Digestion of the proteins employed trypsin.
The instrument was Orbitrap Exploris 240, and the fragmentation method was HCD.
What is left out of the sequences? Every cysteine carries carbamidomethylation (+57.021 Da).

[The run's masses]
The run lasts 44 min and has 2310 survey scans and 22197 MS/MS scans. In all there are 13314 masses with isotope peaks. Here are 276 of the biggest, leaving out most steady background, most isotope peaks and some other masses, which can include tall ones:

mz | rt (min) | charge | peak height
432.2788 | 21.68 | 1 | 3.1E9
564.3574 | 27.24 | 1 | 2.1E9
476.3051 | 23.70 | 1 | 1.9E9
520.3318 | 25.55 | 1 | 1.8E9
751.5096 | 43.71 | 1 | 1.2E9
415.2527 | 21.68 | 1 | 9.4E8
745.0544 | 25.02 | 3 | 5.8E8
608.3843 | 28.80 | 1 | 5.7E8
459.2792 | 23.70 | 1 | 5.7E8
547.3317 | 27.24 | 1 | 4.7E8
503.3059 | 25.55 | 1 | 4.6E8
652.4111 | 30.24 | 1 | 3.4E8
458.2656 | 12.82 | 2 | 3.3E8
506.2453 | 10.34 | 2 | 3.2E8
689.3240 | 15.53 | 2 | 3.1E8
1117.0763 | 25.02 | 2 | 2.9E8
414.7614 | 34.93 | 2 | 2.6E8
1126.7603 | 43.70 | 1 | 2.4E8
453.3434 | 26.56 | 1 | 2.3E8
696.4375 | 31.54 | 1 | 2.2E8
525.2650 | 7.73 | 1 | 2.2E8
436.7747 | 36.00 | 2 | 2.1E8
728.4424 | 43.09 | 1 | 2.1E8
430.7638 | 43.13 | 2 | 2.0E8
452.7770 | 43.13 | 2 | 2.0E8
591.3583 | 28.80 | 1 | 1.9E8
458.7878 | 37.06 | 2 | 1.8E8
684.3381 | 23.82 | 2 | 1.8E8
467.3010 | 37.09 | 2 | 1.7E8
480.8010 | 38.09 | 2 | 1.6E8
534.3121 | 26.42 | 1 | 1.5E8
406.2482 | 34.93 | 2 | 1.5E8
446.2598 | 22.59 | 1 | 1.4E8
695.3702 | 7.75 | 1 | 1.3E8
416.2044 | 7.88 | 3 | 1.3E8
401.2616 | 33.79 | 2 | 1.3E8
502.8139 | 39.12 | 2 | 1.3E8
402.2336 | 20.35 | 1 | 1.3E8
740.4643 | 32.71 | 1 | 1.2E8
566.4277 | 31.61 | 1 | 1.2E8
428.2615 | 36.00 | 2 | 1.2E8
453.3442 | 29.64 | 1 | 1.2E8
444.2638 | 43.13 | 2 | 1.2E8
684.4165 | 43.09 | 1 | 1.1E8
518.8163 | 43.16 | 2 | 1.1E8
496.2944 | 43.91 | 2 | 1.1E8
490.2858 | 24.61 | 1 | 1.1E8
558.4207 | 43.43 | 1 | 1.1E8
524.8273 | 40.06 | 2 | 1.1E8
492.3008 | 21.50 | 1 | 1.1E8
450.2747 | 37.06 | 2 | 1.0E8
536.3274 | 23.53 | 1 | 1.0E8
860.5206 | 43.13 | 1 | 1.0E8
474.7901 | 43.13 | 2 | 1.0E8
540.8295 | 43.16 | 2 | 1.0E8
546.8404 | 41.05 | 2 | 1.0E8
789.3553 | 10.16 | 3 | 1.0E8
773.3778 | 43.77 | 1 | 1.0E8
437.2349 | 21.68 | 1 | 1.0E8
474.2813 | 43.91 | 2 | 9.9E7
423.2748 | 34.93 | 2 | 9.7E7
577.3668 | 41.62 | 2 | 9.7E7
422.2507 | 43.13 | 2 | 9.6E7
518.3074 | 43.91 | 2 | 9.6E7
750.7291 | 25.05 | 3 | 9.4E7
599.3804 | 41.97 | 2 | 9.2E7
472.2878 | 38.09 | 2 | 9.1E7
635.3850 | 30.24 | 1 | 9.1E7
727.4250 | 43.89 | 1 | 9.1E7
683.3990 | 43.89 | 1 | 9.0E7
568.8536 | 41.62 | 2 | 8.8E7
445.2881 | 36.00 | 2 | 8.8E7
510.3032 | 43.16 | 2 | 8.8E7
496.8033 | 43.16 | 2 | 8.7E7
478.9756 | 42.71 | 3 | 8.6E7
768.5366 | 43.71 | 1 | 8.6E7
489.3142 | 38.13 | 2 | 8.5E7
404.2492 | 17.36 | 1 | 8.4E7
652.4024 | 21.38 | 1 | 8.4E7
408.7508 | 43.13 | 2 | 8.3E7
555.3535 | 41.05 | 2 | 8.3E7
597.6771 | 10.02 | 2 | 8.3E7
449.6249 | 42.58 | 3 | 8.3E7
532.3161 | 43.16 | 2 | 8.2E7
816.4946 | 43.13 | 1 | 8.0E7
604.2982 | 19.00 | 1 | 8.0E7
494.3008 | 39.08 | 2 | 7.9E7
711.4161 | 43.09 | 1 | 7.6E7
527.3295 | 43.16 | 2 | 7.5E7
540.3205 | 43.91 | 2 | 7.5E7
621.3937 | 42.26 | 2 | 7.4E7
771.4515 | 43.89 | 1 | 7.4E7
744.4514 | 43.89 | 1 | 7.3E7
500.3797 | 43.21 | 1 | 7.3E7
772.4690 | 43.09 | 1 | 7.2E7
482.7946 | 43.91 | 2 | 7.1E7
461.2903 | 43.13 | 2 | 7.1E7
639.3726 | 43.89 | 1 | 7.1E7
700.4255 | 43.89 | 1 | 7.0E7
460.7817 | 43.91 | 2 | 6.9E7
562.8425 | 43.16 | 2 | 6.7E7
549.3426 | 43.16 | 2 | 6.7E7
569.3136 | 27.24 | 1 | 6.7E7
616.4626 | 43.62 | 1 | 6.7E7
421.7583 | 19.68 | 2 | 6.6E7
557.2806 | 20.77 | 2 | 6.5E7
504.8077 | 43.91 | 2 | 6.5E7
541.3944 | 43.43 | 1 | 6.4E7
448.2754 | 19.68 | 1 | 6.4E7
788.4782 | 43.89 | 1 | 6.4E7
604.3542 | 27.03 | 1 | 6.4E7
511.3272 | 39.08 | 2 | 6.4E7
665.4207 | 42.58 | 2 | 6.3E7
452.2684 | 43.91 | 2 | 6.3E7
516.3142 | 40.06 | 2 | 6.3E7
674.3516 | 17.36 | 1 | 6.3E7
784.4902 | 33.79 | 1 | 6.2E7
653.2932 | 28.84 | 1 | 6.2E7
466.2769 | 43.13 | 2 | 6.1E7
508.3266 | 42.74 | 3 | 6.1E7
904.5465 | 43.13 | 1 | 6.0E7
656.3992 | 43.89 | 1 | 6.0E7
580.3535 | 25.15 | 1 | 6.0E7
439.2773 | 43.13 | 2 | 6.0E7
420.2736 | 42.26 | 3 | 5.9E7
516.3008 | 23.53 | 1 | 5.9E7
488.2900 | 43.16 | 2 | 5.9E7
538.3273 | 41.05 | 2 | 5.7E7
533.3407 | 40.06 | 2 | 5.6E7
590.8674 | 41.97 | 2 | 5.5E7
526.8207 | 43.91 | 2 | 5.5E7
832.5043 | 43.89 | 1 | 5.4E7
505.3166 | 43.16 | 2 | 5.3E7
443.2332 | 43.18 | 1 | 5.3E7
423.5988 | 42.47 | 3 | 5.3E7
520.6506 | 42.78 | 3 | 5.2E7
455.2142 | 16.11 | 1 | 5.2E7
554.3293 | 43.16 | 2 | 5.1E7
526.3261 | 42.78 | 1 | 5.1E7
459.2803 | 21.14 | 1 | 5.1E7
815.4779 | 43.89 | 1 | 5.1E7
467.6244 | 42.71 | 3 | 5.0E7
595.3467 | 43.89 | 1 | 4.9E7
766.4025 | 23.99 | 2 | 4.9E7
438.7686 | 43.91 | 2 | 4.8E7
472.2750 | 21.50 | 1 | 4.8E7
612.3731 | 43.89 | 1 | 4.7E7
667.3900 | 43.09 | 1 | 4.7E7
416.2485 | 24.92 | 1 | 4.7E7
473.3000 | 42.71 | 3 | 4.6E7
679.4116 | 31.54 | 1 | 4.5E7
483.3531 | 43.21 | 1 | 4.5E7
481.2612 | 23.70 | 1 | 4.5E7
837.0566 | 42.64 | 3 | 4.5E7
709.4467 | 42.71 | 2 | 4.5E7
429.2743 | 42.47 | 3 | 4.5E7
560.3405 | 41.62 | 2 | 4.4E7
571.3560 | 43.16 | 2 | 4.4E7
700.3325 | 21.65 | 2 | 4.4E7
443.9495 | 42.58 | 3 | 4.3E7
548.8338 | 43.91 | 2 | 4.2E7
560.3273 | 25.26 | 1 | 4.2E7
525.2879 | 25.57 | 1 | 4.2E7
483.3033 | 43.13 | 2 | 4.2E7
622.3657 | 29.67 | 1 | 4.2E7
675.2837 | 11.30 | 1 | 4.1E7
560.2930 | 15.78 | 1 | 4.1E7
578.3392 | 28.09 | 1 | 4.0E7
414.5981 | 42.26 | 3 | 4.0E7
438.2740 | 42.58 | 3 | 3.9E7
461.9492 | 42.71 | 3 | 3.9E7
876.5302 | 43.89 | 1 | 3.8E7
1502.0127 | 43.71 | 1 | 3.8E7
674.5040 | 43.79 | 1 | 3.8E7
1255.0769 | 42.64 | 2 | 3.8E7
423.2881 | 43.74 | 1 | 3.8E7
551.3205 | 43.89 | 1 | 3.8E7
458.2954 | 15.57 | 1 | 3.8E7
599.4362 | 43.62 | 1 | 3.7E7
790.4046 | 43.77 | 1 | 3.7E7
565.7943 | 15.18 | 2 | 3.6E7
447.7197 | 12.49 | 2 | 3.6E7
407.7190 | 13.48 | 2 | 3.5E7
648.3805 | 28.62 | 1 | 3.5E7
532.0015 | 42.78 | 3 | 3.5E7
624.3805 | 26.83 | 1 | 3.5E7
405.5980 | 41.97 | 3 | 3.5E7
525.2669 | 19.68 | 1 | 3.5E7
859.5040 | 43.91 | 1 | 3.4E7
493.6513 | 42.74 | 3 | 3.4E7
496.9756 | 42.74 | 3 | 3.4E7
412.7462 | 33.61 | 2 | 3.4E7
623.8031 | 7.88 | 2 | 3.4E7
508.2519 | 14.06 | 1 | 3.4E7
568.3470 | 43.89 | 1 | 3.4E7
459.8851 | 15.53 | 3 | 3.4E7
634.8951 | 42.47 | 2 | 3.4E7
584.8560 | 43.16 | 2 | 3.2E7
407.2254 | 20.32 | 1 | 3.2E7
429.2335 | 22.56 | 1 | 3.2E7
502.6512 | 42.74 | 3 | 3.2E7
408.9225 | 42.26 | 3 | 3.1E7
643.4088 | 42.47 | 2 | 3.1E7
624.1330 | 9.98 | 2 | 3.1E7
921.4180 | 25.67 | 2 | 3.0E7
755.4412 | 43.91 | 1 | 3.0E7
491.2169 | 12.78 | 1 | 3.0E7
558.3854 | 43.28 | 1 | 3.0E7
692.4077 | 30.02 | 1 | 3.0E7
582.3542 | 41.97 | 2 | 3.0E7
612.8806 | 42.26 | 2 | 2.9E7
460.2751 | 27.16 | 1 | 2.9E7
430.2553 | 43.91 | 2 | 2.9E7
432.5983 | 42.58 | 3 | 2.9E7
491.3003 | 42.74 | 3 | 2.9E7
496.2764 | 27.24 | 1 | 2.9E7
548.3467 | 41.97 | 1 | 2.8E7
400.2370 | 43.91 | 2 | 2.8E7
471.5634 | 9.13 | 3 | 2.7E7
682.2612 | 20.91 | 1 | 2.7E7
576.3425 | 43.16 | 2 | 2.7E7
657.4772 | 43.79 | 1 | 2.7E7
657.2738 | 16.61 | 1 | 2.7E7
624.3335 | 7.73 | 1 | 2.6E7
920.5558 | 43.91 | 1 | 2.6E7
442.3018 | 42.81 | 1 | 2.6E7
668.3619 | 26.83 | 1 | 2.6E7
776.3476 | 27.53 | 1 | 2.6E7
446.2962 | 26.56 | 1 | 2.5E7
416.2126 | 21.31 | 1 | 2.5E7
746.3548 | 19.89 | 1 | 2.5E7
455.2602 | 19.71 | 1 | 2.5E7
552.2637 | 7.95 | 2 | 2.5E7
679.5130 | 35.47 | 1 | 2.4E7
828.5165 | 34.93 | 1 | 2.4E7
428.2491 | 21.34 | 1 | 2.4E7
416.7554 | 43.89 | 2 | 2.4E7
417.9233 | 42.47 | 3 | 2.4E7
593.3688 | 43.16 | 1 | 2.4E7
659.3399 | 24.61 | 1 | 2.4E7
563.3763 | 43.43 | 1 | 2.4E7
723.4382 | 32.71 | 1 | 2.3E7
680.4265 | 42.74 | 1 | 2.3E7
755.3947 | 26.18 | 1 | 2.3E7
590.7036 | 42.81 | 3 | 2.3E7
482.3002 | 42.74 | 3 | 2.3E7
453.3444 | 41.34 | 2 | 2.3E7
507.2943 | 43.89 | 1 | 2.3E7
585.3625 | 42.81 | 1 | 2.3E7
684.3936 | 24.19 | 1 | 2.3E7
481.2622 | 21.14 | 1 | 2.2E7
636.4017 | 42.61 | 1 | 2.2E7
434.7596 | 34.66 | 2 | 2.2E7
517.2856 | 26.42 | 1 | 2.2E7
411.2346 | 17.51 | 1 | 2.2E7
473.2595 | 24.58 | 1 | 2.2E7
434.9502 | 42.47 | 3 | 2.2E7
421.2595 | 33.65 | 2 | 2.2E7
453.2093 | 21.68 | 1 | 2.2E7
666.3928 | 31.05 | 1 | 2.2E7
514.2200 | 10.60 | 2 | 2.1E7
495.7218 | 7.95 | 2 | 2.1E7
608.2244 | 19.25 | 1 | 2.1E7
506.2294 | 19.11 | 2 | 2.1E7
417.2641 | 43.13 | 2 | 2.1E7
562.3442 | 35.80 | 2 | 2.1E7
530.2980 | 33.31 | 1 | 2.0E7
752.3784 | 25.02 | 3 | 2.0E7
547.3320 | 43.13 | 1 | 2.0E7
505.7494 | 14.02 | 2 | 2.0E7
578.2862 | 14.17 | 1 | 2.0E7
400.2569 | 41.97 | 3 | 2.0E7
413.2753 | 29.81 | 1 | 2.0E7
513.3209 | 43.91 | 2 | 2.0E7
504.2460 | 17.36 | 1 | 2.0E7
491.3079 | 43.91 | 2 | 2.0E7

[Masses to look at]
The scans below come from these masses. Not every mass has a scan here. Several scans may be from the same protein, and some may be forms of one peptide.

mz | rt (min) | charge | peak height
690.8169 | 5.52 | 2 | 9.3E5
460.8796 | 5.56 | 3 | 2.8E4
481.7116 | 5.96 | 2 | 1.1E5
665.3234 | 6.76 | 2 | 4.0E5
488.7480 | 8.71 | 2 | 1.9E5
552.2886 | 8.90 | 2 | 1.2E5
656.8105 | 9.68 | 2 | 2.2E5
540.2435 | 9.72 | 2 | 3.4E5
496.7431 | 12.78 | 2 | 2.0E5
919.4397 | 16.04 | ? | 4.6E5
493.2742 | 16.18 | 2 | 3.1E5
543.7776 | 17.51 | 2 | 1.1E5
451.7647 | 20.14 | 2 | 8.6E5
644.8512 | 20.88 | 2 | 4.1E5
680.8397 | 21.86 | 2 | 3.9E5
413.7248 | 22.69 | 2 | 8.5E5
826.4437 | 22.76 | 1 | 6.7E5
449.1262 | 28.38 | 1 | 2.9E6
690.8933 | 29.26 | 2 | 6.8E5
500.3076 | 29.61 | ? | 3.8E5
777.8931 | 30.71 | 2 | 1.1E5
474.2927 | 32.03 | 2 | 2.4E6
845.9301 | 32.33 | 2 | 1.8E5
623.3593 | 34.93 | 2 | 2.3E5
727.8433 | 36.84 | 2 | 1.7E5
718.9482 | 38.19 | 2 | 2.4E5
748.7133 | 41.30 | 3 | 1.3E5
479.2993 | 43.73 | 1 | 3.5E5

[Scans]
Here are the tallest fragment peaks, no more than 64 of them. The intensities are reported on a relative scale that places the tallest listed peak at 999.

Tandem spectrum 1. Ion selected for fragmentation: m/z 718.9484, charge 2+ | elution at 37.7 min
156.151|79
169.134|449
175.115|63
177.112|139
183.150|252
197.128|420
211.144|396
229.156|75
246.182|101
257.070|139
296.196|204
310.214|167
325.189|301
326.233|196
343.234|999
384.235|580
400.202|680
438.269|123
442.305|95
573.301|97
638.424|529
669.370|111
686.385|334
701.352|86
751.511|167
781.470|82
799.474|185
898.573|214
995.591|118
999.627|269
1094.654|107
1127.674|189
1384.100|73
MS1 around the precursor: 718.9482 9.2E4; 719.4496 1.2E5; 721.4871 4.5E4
Suggested sequence: LPVQTFIPVVPVK
Chance of being right: 98%
Peak identities: 246.182: y2, 343.234: y3, 442.305: y4, 638.424: y6, 751.511: y7, 898.573: y8, 999.627: y9, 1127.674: y10, 211.144: b2, 310.214: b3, 438.269: b4, 686.385: b6, 799.474: b7, 995.591: b9, 1094.654: b10, 229.156: y2-NH3, 669.370: b6-NH3, 781.470: b7-H2O, 183.150: a2, 169.134: internal PV-CO, 197.128: internal PV, 296.196: internal PVV, 325.189: internal PVQ, 573.301: internal PVQTF

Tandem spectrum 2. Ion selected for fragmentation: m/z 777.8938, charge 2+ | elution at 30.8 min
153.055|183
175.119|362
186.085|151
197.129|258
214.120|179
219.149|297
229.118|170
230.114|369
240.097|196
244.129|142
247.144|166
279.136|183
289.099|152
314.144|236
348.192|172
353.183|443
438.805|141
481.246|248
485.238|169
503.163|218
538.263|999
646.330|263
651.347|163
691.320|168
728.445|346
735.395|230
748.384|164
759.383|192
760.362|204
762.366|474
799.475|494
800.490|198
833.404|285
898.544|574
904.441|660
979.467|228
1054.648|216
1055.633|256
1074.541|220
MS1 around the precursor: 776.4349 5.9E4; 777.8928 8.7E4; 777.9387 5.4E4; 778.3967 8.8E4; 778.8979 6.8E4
Suggested sequence: (pyro)-QLQQGLAAASDDNLK
Chance of being right: 99%
Peak identities: 691.320: y6, 762.366: y7, 833.404: y8, 904.441: y9, 1074.541: y11, 353.183: b3, 481.246: b4, 538.263: b5, 651.347: b6, 197.129: a2, 214.120: internal AAA, 230.114: internal AAS, 314.144: internal QQG

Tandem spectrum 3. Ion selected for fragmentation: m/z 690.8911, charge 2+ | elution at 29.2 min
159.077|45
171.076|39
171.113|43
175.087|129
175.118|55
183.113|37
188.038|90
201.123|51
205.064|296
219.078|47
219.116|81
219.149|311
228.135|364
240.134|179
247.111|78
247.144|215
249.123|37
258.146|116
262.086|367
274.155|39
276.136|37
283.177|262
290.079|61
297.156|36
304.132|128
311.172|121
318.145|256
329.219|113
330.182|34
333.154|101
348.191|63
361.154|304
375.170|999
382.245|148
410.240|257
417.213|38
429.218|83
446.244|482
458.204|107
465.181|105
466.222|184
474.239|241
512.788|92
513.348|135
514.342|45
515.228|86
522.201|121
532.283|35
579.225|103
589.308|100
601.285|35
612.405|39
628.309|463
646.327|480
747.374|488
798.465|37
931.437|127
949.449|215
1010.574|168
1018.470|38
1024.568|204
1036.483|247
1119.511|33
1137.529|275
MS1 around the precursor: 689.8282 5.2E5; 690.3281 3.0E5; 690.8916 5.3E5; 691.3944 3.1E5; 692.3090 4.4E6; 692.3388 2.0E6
Suggested sequence: LSGVPEADVPGLVK
Chance of being right: 90%
Peak identities: 513.348: y5, 612.405: y6, 798.465: y8, 1024.568: y10, 512.788: y10++, 201.123: b2, 258.146: b3, 183.113: b2-H2O, 240.134: b3-H2O

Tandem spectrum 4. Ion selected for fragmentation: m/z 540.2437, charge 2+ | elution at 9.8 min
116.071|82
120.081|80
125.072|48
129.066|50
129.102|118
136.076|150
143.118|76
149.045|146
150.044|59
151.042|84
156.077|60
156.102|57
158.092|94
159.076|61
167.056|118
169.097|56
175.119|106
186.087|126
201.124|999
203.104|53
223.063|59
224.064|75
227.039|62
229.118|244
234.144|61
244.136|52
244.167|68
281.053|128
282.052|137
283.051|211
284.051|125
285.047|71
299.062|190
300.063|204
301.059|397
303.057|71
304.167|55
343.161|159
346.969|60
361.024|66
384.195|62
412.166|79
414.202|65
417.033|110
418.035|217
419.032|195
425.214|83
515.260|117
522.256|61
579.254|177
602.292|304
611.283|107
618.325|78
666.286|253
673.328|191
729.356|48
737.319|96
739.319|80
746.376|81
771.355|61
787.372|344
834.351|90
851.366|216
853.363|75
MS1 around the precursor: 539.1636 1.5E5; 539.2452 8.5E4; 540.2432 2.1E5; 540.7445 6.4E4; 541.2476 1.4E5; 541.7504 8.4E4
Suggested sequence: DINASGEM(ox)AR
Chance of being right: 99%
Peak identities: 175.119: y1, 579.254: y5, 666.286: y6, 737.319: y7, 851.366: y8, 229.118: b2, 343.161: b3, 414.202: b4, 158.092: y1-NH3, 515.260: y5-CH4SO, 602.292: y6-CH4SO, 673.328: y7-CH4SO, 787.372: y8-CH4SO, 201.124: a2

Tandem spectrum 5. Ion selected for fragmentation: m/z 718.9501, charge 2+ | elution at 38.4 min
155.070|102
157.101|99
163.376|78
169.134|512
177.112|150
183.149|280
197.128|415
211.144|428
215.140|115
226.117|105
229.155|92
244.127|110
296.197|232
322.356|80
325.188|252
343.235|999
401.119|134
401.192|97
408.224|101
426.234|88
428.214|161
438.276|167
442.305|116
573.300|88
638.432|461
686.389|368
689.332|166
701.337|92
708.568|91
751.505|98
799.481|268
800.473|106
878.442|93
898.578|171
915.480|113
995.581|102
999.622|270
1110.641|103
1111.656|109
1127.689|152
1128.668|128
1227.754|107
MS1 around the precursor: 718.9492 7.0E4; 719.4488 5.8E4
Same precursor as scan 1. Recurring here: scan 1's b9, y3, y4, y6, y7, y8, y9 and y10.
Suggested sequence: LPVQTFIPVVPVK
Chance of being right: 99%
Peak identities: 343.235: y3, 442.305: y4, 638.432: y6, 751.505: y7, 898.578: y8, 999.622: y9, 1127.689: y10, 211.144: b2, 438.276: b4, 686.389: b6, 799.481: b7, 995.581: b9, 229.155: y2-NH3, 1110.641: y10-NH3, 183.149: a2, 169.134: internal PV-CO, 197.128: internal PV, 296.197: internal PVV, 325.188: internal PVQ, 426.234: internal PVQT

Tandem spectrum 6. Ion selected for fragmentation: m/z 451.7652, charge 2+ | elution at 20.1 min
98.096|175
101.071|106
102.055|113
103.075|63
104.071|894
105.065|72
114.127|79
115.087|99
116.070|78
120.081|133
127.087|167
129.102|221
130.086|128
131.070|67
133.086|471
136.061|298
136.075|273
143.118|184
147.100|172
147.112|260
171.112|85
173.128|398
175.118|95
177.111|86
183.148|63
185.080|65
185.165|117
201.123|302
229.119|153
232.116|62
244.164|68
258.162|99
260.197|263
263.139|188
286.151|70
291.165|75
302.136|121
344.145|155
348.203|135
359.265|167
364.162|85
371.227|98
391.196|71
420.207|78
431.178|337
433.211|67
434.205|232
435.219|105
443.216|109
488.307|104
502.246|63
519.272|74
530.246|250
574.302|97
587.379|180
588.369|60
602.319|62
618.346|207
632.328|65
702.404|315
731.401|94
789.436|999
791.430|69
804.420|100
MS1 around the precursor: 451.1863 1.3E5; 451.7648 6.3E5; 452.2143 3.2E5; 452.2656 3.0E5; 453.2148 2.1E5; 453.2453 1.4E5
Suggested sequence: ISDVEVLK
Chance of being right: 99%
Peak identities: 147.112: y1, 260.197: y2, 359.265: y3, 488.307: y4, 587.379: y5, 702.404: y6, 789.436: y7, 201.123: b2, 129.102: y1-H2O, 130.086: y1-NH3, 173.128: a2, 302.136: internal SDV, 344.145: internal DVE, 431.178: internal SDVE, 443.216: internal DVEV, 102.055: E immonium

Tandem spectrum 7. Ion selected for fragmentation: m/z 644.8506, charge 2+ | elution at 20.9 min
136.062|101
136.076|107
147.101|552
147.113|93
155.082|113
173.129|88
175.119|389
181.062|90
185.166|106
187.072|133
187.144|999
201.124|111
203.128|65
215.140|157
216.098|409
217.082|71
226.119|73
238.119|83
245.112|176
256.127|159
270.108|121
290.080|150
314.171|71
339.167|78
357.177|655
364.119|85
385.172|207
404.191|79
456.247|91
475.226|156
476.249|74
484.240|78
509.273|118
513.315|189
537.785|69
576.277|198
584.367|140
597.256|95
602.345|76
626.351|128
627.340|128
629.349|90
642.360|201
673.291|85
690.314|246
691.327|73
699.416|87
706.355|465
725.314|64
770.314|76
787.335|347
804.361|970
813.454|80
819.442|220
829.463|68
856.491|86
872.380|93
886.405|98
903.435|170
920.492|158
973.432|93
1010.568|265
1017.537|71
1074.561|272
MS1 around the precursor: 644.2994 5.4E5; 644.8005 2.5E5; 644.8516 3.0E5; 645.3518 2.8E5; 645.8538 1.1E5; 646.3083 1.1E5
Suggested sequence: TIGPTLGM(ox)QNIK
Chance of being right: 99%
Peak identities: 147.113: y1, 706.355: y6, 819.442: y7, 920.492: y8, 1017.537: y9, 509.273: y9++, 1074.561: y10, 537.785: y10++, 215.140: b2, 642.360: y6-CH4SO, 856.491: y8-CH4SO, 1010.568: y10-CH4SO, 187.144: a2, 238.119: internal GPT-H2O, 256.127: internal GPT
Probably co-isolated: SQVTFQYDDGK, 2+, precursor 644.30. Ions: 216.098: b2, 597.256: y5, 725.314: y6, 872.380: y7, 973.432: y8

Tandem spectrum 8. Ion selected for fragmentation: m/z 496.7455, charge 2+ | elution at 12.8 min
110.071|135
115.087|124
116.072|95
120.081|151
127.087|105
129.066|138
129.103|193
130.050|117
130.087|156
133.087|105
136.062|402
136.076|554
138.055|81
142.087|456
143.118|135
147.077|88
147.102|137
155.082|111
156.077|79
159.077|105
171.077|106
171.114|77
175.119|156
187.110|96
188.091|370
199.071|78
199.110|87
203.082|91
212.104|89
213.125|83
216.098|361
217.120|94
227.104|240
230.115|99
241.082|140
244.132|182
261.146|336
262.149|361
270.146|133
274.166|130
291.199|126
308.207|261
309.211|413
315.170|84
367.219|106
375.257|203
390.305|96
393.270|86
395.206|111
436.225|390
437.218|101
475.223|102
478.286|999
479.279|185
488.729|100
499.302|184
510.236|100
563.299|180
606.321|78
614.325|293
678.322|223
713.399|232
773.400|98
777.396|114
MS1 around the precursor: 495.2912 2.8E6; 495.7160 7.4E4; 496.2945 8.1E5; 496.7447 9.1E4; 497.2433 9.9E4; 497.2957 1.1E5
Suggested sequence: TNVDLQM(ox)R
Chance of being right: 90%
Peak identities: 175.119: y1, 563.299: y4, 678.322: y5, 777.396: y6, 216.098: b2, 315.170: b3, 499.302: y4-CH4SO, 614.325: y5-CH4SO, 713.399: y6-CH4SO, 437.218: y7-H2O++, 199.071: b2-NH3

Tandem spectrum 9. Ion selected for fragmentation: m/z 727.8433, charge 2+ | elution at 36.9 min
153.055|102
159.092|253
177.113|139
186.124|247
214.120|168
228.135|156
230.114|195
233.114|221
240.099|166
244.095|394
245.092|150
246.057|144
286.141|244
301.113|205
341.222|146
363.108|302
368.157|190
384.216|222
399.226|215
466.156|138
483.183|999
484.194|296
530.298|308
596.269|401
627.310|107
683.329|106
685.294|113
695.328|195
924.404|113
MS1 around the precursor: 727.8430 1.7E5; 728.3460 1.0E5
Suggested sequence: (pyro)-QQQDLVNDALNVD
Chance of being right: 99%
Peak identities: 233.114: y2, 240.099: b2, 368.157: b3, 483.183: b4, 596.269: b5, 695.328: b6, 924.404: b8, 466.156: b4-NH3, 301.113: internal NDA

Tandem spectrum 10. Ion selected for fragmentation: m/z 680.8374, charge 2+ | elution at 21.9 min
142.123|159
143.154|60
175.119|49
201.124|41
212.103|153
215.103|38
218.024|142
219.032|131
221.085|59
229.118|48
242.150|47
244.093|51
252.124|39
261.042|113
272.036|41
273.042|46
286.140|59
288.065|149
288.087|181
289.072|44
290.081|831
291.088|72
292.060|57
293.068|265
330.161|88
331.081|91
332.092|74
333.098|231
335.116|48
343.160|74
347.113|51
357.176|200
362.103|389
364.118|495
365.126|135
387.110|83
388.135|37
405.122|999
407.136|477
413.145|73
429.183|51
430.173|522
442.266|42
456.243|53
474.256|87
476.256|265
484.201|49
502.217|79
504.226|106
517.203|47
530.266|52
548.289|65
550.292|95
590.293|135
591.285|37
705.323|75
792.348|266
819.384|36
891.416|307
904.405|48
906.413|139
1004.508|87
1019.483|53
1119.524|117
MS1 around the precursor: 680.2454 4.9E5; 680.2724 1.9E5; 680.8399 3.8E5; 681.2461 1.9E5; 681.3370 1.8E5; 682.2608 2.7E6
Suggested sequence: AGIDIVSDGEQTR
Chance of being right: 90%
Peak identities: 175.119: y1, 590.293: y5, 705.323: y6, 792.348: y7, 891.416: y8, 1004.508: y9, 1119.524: y10, 242.150: b3, 357.176: b4
Probably co-isolated: VDQLSNDVNAMR, 2+, precursor 681.33. Ions: 215.103: b2, 343.160: b3, 456.243: b4, 819.384: y7, 906.413: y8

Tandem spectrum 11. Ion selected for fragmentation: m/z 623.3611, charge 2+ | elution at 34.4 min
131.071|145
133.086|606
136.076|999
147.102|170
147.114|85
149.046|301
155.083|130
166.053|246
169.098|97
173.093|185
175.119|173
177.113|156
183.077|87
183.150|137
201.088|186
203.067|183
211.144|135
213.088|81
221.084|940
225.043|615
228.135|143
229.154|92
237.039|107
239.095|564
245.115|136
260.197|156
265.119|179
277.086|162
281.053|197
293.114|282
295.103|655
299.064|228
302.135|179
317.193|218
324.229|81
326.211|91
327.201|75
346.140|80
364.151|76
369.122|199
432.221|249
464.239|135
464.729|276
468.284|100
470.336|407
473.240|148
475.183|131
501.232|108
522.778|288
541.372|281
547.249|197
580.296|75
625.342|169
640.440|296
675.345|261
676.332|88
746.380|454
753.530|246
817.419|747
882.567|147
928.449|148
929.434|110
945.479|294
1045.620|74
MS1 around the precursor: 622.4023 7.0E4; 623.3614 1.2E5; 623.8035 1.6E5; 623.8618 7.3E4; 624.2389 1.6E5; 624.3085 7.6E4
Suggested sequence: EAYELVAPILK
Chance of being right: 99%
Peak identities: 147.114: y1, 260.197: y2, 470.336: y4, 541.372: y5, 640.440: y6, 753.530: y7, 882.567: y8, 1045.620: y9, 201.088: b2, 364.151: b3, 183.077: b2-H2O, 346.140: b3-H2O, 475.183: b4-H2O, 173.093: a2, 324.229: internal PIL, 136.076: Y immonium
Probably co-isolated: SDVQAAKDDAAR, 2+, precursor 623.80. Ions: 175.119: y1, 203.067: b2, 302.135: b3, 317.193: y3, 432.221: y4, 501.232: b5, 547.249: y5, 675.345: y6, 746.380: y7, 817.419: y8, 945.479: y9

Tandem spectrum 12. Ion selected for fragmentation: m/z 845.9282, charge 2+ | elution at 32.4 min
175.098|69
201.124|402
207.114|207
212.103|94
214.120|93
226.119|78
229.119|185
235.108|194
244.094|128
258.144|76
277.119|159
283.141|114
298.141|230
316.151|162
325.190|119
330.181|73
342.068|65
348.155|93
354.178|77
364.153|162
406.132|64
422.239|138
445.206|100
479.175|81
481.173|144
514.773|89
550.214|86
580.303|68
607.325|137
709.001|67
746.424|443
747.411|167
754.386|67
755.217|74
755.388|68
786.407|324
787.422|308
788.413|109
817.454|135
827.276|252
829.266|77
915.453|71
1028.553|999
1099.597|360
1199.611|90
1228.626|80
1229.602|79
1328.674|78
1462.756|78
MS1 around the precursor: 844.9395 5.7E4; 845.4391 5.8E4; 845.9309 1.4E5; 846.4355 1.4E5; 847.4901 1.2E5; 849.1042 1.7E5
Suggested sequence: DISFEAPNAPQVFQK
Chance of being right: 99%
Peak identities: 422.239: y3, 746.424: y6, 817.454: y7, 1028.553: y9, 514.773: y9++, 1099.597: y10, 1228.626: y11, 1462.756: y13, 788.413: y14++, 229.119: b2, 316.151: b3, 258.144: y2-NH3, 298.141: b3-H2O, 445.206: b4-H2O, 201.124: a2, 207.114: internal SF-CO, 212.103: internal PN, 226.119: internal PQ, 235.108: internal SF, 277.119: internal FE, 283.141: internal APN, 325.190: internal PQV, 348.155: internal FEA, 354.178: internal APNA, 364.153: internal SFE, 607.325: internal PNAPQV

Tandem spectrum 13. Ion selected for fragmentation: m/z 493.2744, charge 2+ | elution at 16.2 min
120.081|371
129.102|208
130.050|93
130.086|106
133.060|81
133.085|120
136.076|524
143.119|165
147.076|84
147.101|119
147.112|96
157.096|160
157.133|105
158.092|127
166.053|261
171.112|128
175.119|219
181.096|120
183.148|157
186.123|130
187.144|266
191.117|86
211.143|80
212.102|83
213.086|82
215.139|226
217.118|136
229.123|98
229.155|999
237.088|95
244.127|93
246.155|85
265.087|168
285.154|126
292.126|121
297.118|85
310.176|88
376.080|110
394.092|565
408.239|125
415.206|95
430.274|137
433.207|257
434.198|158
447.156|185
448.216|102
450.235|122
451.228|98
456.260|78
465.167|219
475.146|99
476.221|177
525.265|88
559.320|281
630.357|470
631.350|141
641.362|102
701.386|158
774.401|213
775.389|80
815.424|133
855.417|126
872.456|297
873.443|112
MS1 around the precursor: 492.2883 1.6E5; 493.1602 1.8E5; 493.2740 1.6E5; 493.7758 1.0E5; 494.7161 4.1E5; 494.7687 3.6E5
Suggested sequence: LGNAAEAIAR
Chance of being right: 99%
Peak identities: 175.119: y1, 246.155: y2, 430.274: y4, 559.320: y5, 630.357: y6, 701.386: y7, 815.424: y8, 872.456: y9, 171.112: b2, 285.154: b3, 158.092: y1-NH3, 855.417: y9-NH3, 143.119: a2

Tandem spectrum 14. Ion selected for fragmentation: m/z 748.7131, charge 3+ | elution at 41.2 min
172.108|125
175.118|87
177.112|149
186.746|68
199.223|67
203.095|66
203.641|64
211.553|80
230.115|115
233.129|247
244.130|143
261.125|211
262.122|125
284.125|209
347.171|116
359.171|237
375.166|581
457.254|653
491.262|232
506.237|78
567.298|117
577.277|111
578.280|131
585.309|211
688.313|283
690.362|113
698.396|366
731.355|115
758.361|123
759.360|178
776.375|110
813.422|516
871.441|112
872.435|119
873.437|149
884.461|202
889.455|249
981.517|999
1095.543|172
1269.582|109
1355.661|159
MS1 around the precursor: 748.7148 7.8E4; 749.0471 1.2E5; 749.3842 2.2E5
Suggested sequence: QAPFNFALPYNPADIQPNAR
Chance of being right: 99%
Peak identities: 175.118: y1, 457.254: y4, 585.309: y5, 698.396: y6, 813.422: y7, 884.461: y8, 981.517: y9, 491.262: y9++, 1095.543: y10, 1355.661: y12, 776.375: b7, 889.455: b8, 688.313: b6-NH3, 758.361: b7-H2O, 759.360: b7-NH3, 871.441: b8-H2O, 872.435: b8-NH3, 172.108: a2, 233.129: internal PY-CO, 261.125: internal PY, 284.125: internal PAD, 359.171: internal PFN, 375.166: internal PYN, 506.237: internal PFNF, 577.277: internal PFNFA, 690.362: internal PFNFAL

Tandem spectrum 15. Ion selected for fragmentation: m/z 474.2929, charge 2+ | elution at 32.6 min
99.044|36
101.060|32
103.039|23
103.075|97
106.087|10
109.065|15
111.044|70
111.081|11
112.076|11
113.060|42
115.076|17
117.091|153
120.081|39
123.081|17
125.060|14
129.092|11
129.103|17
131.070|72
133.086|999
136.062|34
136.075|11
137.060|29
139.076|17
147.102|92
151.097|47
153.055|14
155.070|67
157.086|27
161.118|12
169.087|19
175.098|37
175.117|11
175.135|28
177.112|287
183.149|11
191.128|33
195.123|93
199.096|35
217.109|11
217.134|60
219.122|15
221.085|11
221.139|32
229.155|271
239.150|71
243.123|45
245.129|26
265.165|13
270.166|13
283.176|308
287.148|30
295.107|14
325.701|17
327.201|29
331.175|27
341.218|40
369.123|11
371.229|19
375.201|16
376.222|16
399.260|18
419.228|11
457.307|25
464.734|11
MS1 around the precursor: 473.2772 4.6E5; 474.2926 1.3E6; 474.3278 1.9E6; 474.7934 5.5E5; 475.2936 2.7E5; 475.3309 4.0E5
Suggested sequence: unknown

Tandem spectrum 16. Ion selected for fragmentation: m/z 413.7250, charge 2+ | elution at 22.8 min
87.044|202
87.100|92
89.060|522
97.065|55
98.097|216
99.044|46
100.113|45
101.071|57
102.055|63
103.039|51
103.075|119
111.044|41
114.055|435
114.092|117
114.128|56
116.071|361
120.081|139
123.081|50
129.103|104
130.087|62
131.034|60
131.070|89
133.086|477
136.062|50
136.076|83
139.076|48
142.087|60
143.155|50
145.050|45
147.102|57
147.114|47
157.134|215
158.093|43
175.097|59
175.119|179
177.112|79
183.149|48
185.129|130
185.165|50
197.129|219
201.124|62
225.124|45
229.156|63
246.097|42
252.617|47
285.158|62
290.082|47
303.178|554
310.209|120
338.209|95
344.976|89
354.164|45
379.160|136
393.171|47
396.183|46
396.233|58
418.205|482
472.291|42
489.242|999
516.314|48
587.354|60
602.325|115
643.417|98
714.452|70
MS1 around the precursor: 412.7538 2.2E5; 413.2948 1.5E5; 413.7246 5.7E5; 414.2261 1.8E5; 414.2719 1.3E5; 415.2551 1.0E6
Suggested sequence: (pyro)-QLIADGAR
Chance of being right: 98%
Peak identities: 175.119: y1, 303.178: y3, 418.205: y4, 489.242: y5, 602.325: y6, 225.124: b2, 338.209: b3, 158.093: y1-NH3, 197.129: a2, 310.209: a3, 101.071: Q immonium

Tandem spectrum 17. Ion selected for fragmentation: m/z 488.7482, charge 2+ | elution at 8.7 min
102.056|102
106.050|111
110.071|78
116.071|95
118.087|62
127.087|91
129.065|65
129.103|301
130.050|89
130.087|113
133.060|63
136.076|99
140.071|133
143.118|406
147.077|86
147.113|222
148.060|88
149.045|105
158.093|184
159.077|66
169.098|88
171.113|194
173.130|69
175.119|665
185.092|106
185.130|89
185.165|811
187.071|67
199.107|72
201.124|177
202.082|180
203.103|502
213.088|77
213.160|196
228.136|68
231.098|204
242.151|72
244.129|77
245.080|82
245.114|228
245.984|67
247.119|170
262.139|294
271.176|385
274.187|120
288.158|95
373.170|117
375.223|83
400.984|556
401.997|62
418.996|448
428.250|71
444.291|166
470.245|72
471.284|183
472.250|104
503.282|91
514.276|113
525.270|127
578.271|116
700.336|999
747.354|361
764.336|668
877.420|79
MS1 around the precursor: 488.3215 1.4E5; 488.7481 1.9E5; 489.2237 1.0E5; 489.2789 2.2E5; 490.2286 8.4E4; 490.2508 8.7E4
Suggested sequence: VIGEQQM(ox)R
Chance of being right: 60%
Next best: another sequence or form (confidence 40%)
Peak identities: 175.119: y1, 578.271: y4, 764.336: y6, 877.420: y7, 213.160: b2, 158.093: y1-NH3, 514.276: y4-CH4SO, 700.336: y6-CH4SO, 185.165: a2, 102.056: E immonium

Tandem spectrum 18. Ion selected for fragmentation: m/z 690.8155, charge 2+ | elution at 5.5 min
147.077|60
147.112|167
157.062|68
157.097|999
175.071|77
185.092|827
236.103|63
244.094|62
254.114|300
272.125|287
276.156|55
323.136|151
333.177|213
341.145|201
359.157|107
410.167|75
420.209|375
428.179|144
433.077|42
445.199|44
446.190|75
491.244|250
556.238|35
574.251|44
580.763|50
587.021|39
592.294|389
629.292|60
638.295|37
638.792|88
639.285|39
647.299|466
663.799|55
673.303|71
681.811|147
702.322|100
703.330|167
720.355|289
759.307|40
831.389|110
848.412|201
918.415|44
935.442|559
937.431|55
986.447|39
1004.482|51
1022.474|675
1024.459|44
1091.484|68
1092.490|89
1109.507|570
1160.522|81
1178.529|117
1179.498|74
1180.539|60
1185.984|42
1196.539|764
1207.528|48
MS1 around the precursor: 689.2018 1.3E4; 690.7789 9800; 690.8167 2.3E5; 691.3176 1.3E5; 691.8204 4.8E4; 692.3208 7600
Suggested sequence: SPSSSSQQTASGEK
Chance of being right: 99%
Peak identities: 147.112: y1, 276.156: y2, 333.177: y3, 420.209: y4, 491.244: y5, 592.294: y6, 720.355: y7, 848.412: y8, 935.442: y9, 1022.474: y10, 1109.507: y11, 1196.539: y12, 647.299: y13++, 185.092: b2, 272.125: b3, 359.157: b4, 446.190: b5, 703.330: y7-NH3, 831.389: y8-NH3, 918.415: y9-NH3, 1092.490: y11-NH3, 1178.529: y12-H2O, 638.295: y13-H2O++, 638.792: y13-NH3++, 254.114: b3-H2O, 341.145: b4-H2O, 428.179: b5-H2O, 157.097: a2, 681.811: parent-H2O++, 147.077: internal SS-CO, 157.062: internal SS-H2O, 175.071: internal SS, 574.251: internal PSSSSQ

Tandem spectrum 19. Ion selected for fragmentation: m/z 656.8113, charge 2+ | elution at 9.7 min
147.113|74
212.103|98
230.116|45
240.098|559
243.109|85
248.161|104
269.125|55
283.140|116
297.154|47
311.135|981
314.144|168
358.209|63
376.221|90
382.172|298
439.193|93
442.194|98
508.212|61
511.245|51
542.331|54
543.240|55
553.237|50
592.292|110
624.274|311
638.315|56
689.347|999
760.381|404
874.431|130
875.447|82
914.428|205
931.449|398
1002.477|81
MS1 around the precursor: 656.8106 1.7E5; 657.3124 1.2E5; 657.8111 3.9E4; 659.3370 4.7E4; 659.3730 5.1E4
Suggested sequence: (pyro)-QQAAGNAPSEQTK
Chance of being right: 99%
Peak identities: 147.113: y1, 248.161: y2, 376.221: y3, 592.292: y5, 689.347: y6, 760.381: y7, 874.431: y8, 931.449: y9, 1002.477: y10, 240.098: b2, 311.135: b3, 382.172: b4, 439.193: b5, 553.237: b6, 624.274: b7, 358.209: y3-H2O, 914.428: y9-NH3, 212.103: a2, 283.140: a3, 230.116: internal QT, 243.109: internal AGN, 314.144: internal AAGN, 442.194: internal PSEQ, 543.240: internal PSEQT

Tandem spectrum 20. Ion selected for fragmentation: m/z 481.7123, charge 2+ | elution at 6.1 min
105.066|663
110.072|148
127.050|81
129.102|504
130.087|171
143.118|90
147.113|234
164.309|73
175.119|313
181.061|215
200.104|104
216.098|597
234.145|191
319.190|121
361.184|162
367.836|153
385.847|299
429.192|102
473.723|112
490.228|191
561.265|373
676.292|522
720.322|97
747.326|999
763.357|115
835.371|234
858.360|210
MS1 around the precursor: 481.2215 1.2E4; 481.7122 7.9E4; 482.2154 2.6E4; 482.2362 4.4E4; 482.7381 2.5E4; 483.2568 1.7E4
Suggested sequence: SQADAEADR
Chance of being right: 99%
Peak identities: 175.119: y1, 361.184: y3, 490.228: y4, 561.265: y5, 676.292: y6, 747.326: y7, 216.098: b2, 858.360: y8-NH3, 429.192: y8-H2O++, 200.104: internal QA

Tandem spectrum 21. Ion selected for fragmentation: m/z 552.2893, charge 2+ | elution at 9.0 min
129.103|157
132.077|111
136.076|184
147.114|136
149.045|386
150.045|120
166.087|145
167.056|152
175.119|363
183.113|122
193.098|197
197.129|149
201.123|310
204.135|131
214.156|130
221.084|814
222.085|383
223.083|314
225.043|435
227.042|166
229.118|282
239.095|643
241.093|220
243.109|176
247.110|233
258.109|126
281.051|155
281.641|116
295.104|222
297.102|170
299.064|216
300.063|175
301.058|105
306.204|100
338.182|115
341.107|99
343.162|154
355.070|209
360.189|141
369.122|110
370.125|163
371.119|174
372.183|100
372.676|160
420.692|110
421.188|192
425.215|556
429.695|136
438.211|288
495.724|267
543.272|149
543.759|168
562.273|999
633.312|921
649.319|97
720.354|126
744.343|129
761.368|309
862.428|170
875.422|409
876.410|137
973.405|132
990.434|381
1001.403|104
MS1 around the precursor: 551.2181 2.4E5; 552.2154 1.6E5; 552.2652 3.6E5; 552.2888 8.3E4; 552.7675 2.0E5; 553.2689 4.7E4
Suggested sequence: QLAAATQSEGK
Chance of being right: 90%
Peak identities: 147.114: y1, 204.135: y2, 649.319: y6, 720.354: y7, 862.428: y9, 129.103: y1-H2O, 214.156: a2
Probably co-isolated: LDNQAHSYR, 2+, precursor 552.26. Ions: 175.119: y1, 229.118: b2, 338.182: y2, 343.162: b3, 425.215: y3, 562.273: y4, 633.312: y5, 761.368: y6, 875.422: y7

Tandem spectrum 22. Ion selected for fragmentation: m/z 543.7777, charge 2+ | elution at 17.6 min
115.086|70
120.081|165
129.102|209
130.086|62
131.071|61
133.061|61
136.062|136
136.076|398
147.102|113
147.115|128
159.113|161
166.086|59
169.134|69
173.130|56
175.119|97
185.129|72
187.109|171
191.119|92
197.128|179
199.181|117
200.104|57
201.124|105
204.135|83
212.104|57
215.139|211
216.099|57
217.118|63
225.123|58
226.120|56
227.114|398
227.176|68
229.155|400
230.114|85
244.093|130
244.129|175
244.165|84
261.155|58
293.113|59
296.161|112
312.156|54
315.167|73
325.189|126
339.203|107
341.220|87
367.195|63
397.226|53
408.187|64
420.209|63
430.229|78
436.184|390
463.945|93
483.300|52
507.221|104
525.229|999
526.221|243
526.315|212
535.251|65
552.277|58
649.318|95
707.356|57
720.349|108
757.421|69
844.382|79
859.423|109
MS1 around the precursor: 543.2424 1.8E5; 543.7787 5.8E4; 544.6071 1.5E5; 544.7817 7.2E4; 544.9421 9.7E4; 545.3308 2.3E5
Compared with scan 21, the neutral mass is about 17.02 Da lighter. Shared peaks include scan 21's y1, y2, y6 and y7.
Suggested sequence: (pyro)-QLAAATQSEGK
Chance of being right: 90%
Peak identities: 147.115: y1, 204.135: y2, 420.209: y4, 649.318: y6, 720.349: y7, 225.123: b2, 296.161: b3, 367.195: b4, 129.102: y1-H2O, 130.086: y1-NH3, 187.109: y2-NH3, 315.167: y3-H2O, 197.128: a2, 339.203: a4

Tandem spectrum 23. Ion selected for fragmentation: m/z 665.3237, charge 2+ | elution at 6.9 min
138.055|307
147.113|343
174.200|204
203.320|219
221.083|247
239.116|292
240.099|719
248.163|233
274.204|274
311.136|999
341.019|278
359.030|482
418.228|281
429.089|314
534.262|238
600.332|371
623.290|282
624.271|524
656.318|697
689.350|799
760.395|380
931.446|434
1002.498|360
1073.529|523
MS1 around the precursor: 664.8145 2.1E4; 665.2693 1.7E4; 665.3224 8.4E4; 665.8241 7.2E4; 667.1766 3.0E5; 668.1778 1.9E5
Compared with scan 19, the neutral mass is about 17.02 Da heavier. Recurring here: that scan's y1, y2, y6, y7, y9 and y10.
Suggested sequence: QQAAGNAPSEQTK
Chance of being right: 99%
Peak identities: 147.113: y1, 248.163: y2, 689.350: y6, 760.395: y7, 931.446: y9, 1002.498: y10, 1073.529: y11, 239.116: b2-H2O, 240.099: b2-NH3, 311.136: b3-NH3, 623.290: b7-H2O, 624.271: b7-NH3, 656.318: parent-H2O++

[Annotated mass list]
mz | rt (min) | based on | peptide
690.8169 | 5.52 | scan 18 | SPSSSSQQTASGEK
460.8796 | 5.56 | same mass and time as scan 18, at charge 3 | SPSSSSQQTASGEK
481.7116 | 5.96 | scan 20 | SQADAEADR
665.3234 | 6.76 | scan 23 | QQAAGNAPSEQTK
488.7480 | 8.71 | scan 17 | VIGEQQM(ox)R (uncertain)
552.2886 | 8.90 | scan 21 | QLAAATQSEGK
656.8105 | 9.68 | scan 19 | (pyro)-QQAAGNAPSEQTK
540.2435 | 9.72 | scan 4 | DINASGEM(ox)AR
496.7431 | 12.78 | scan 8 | TNVDLQM(ox)R
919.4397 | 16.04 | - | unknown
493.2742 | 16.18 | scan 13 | LGNAAEAIAR
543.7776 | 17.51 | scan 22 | (pyro)-QLAAATQSEGK
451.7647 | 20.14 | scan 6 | ISDVEVLK
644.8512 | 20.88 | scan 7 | TIGPTLGM(ox)QNIK
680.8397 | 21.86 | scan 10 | AGIDIVSDGEQTR
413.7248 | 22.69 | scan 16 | (pyro)-QLIADGAR
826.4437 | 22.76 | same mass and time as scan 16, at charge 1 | (pyro)-QLIADGAR
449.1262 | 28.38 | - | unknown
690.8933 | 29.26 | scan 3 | LSGVPEADVPGLVK
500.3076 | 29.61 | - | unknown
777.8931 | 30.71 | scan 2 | (pyro)-QLQQGLAAASDDNLK
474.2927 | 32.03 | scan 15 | unknown
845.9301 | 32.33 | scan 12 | DISFEAPNAPQVFQK
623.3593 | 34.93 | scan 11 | EAYELVAPILK
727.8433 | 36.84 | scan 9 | (pyro)-QQQDLVNDALNVD
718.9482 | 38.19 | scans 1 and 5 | LPVQTFIPVVPVK
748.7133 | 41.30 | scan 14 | QAPFNFALPYNPADIQPNAR
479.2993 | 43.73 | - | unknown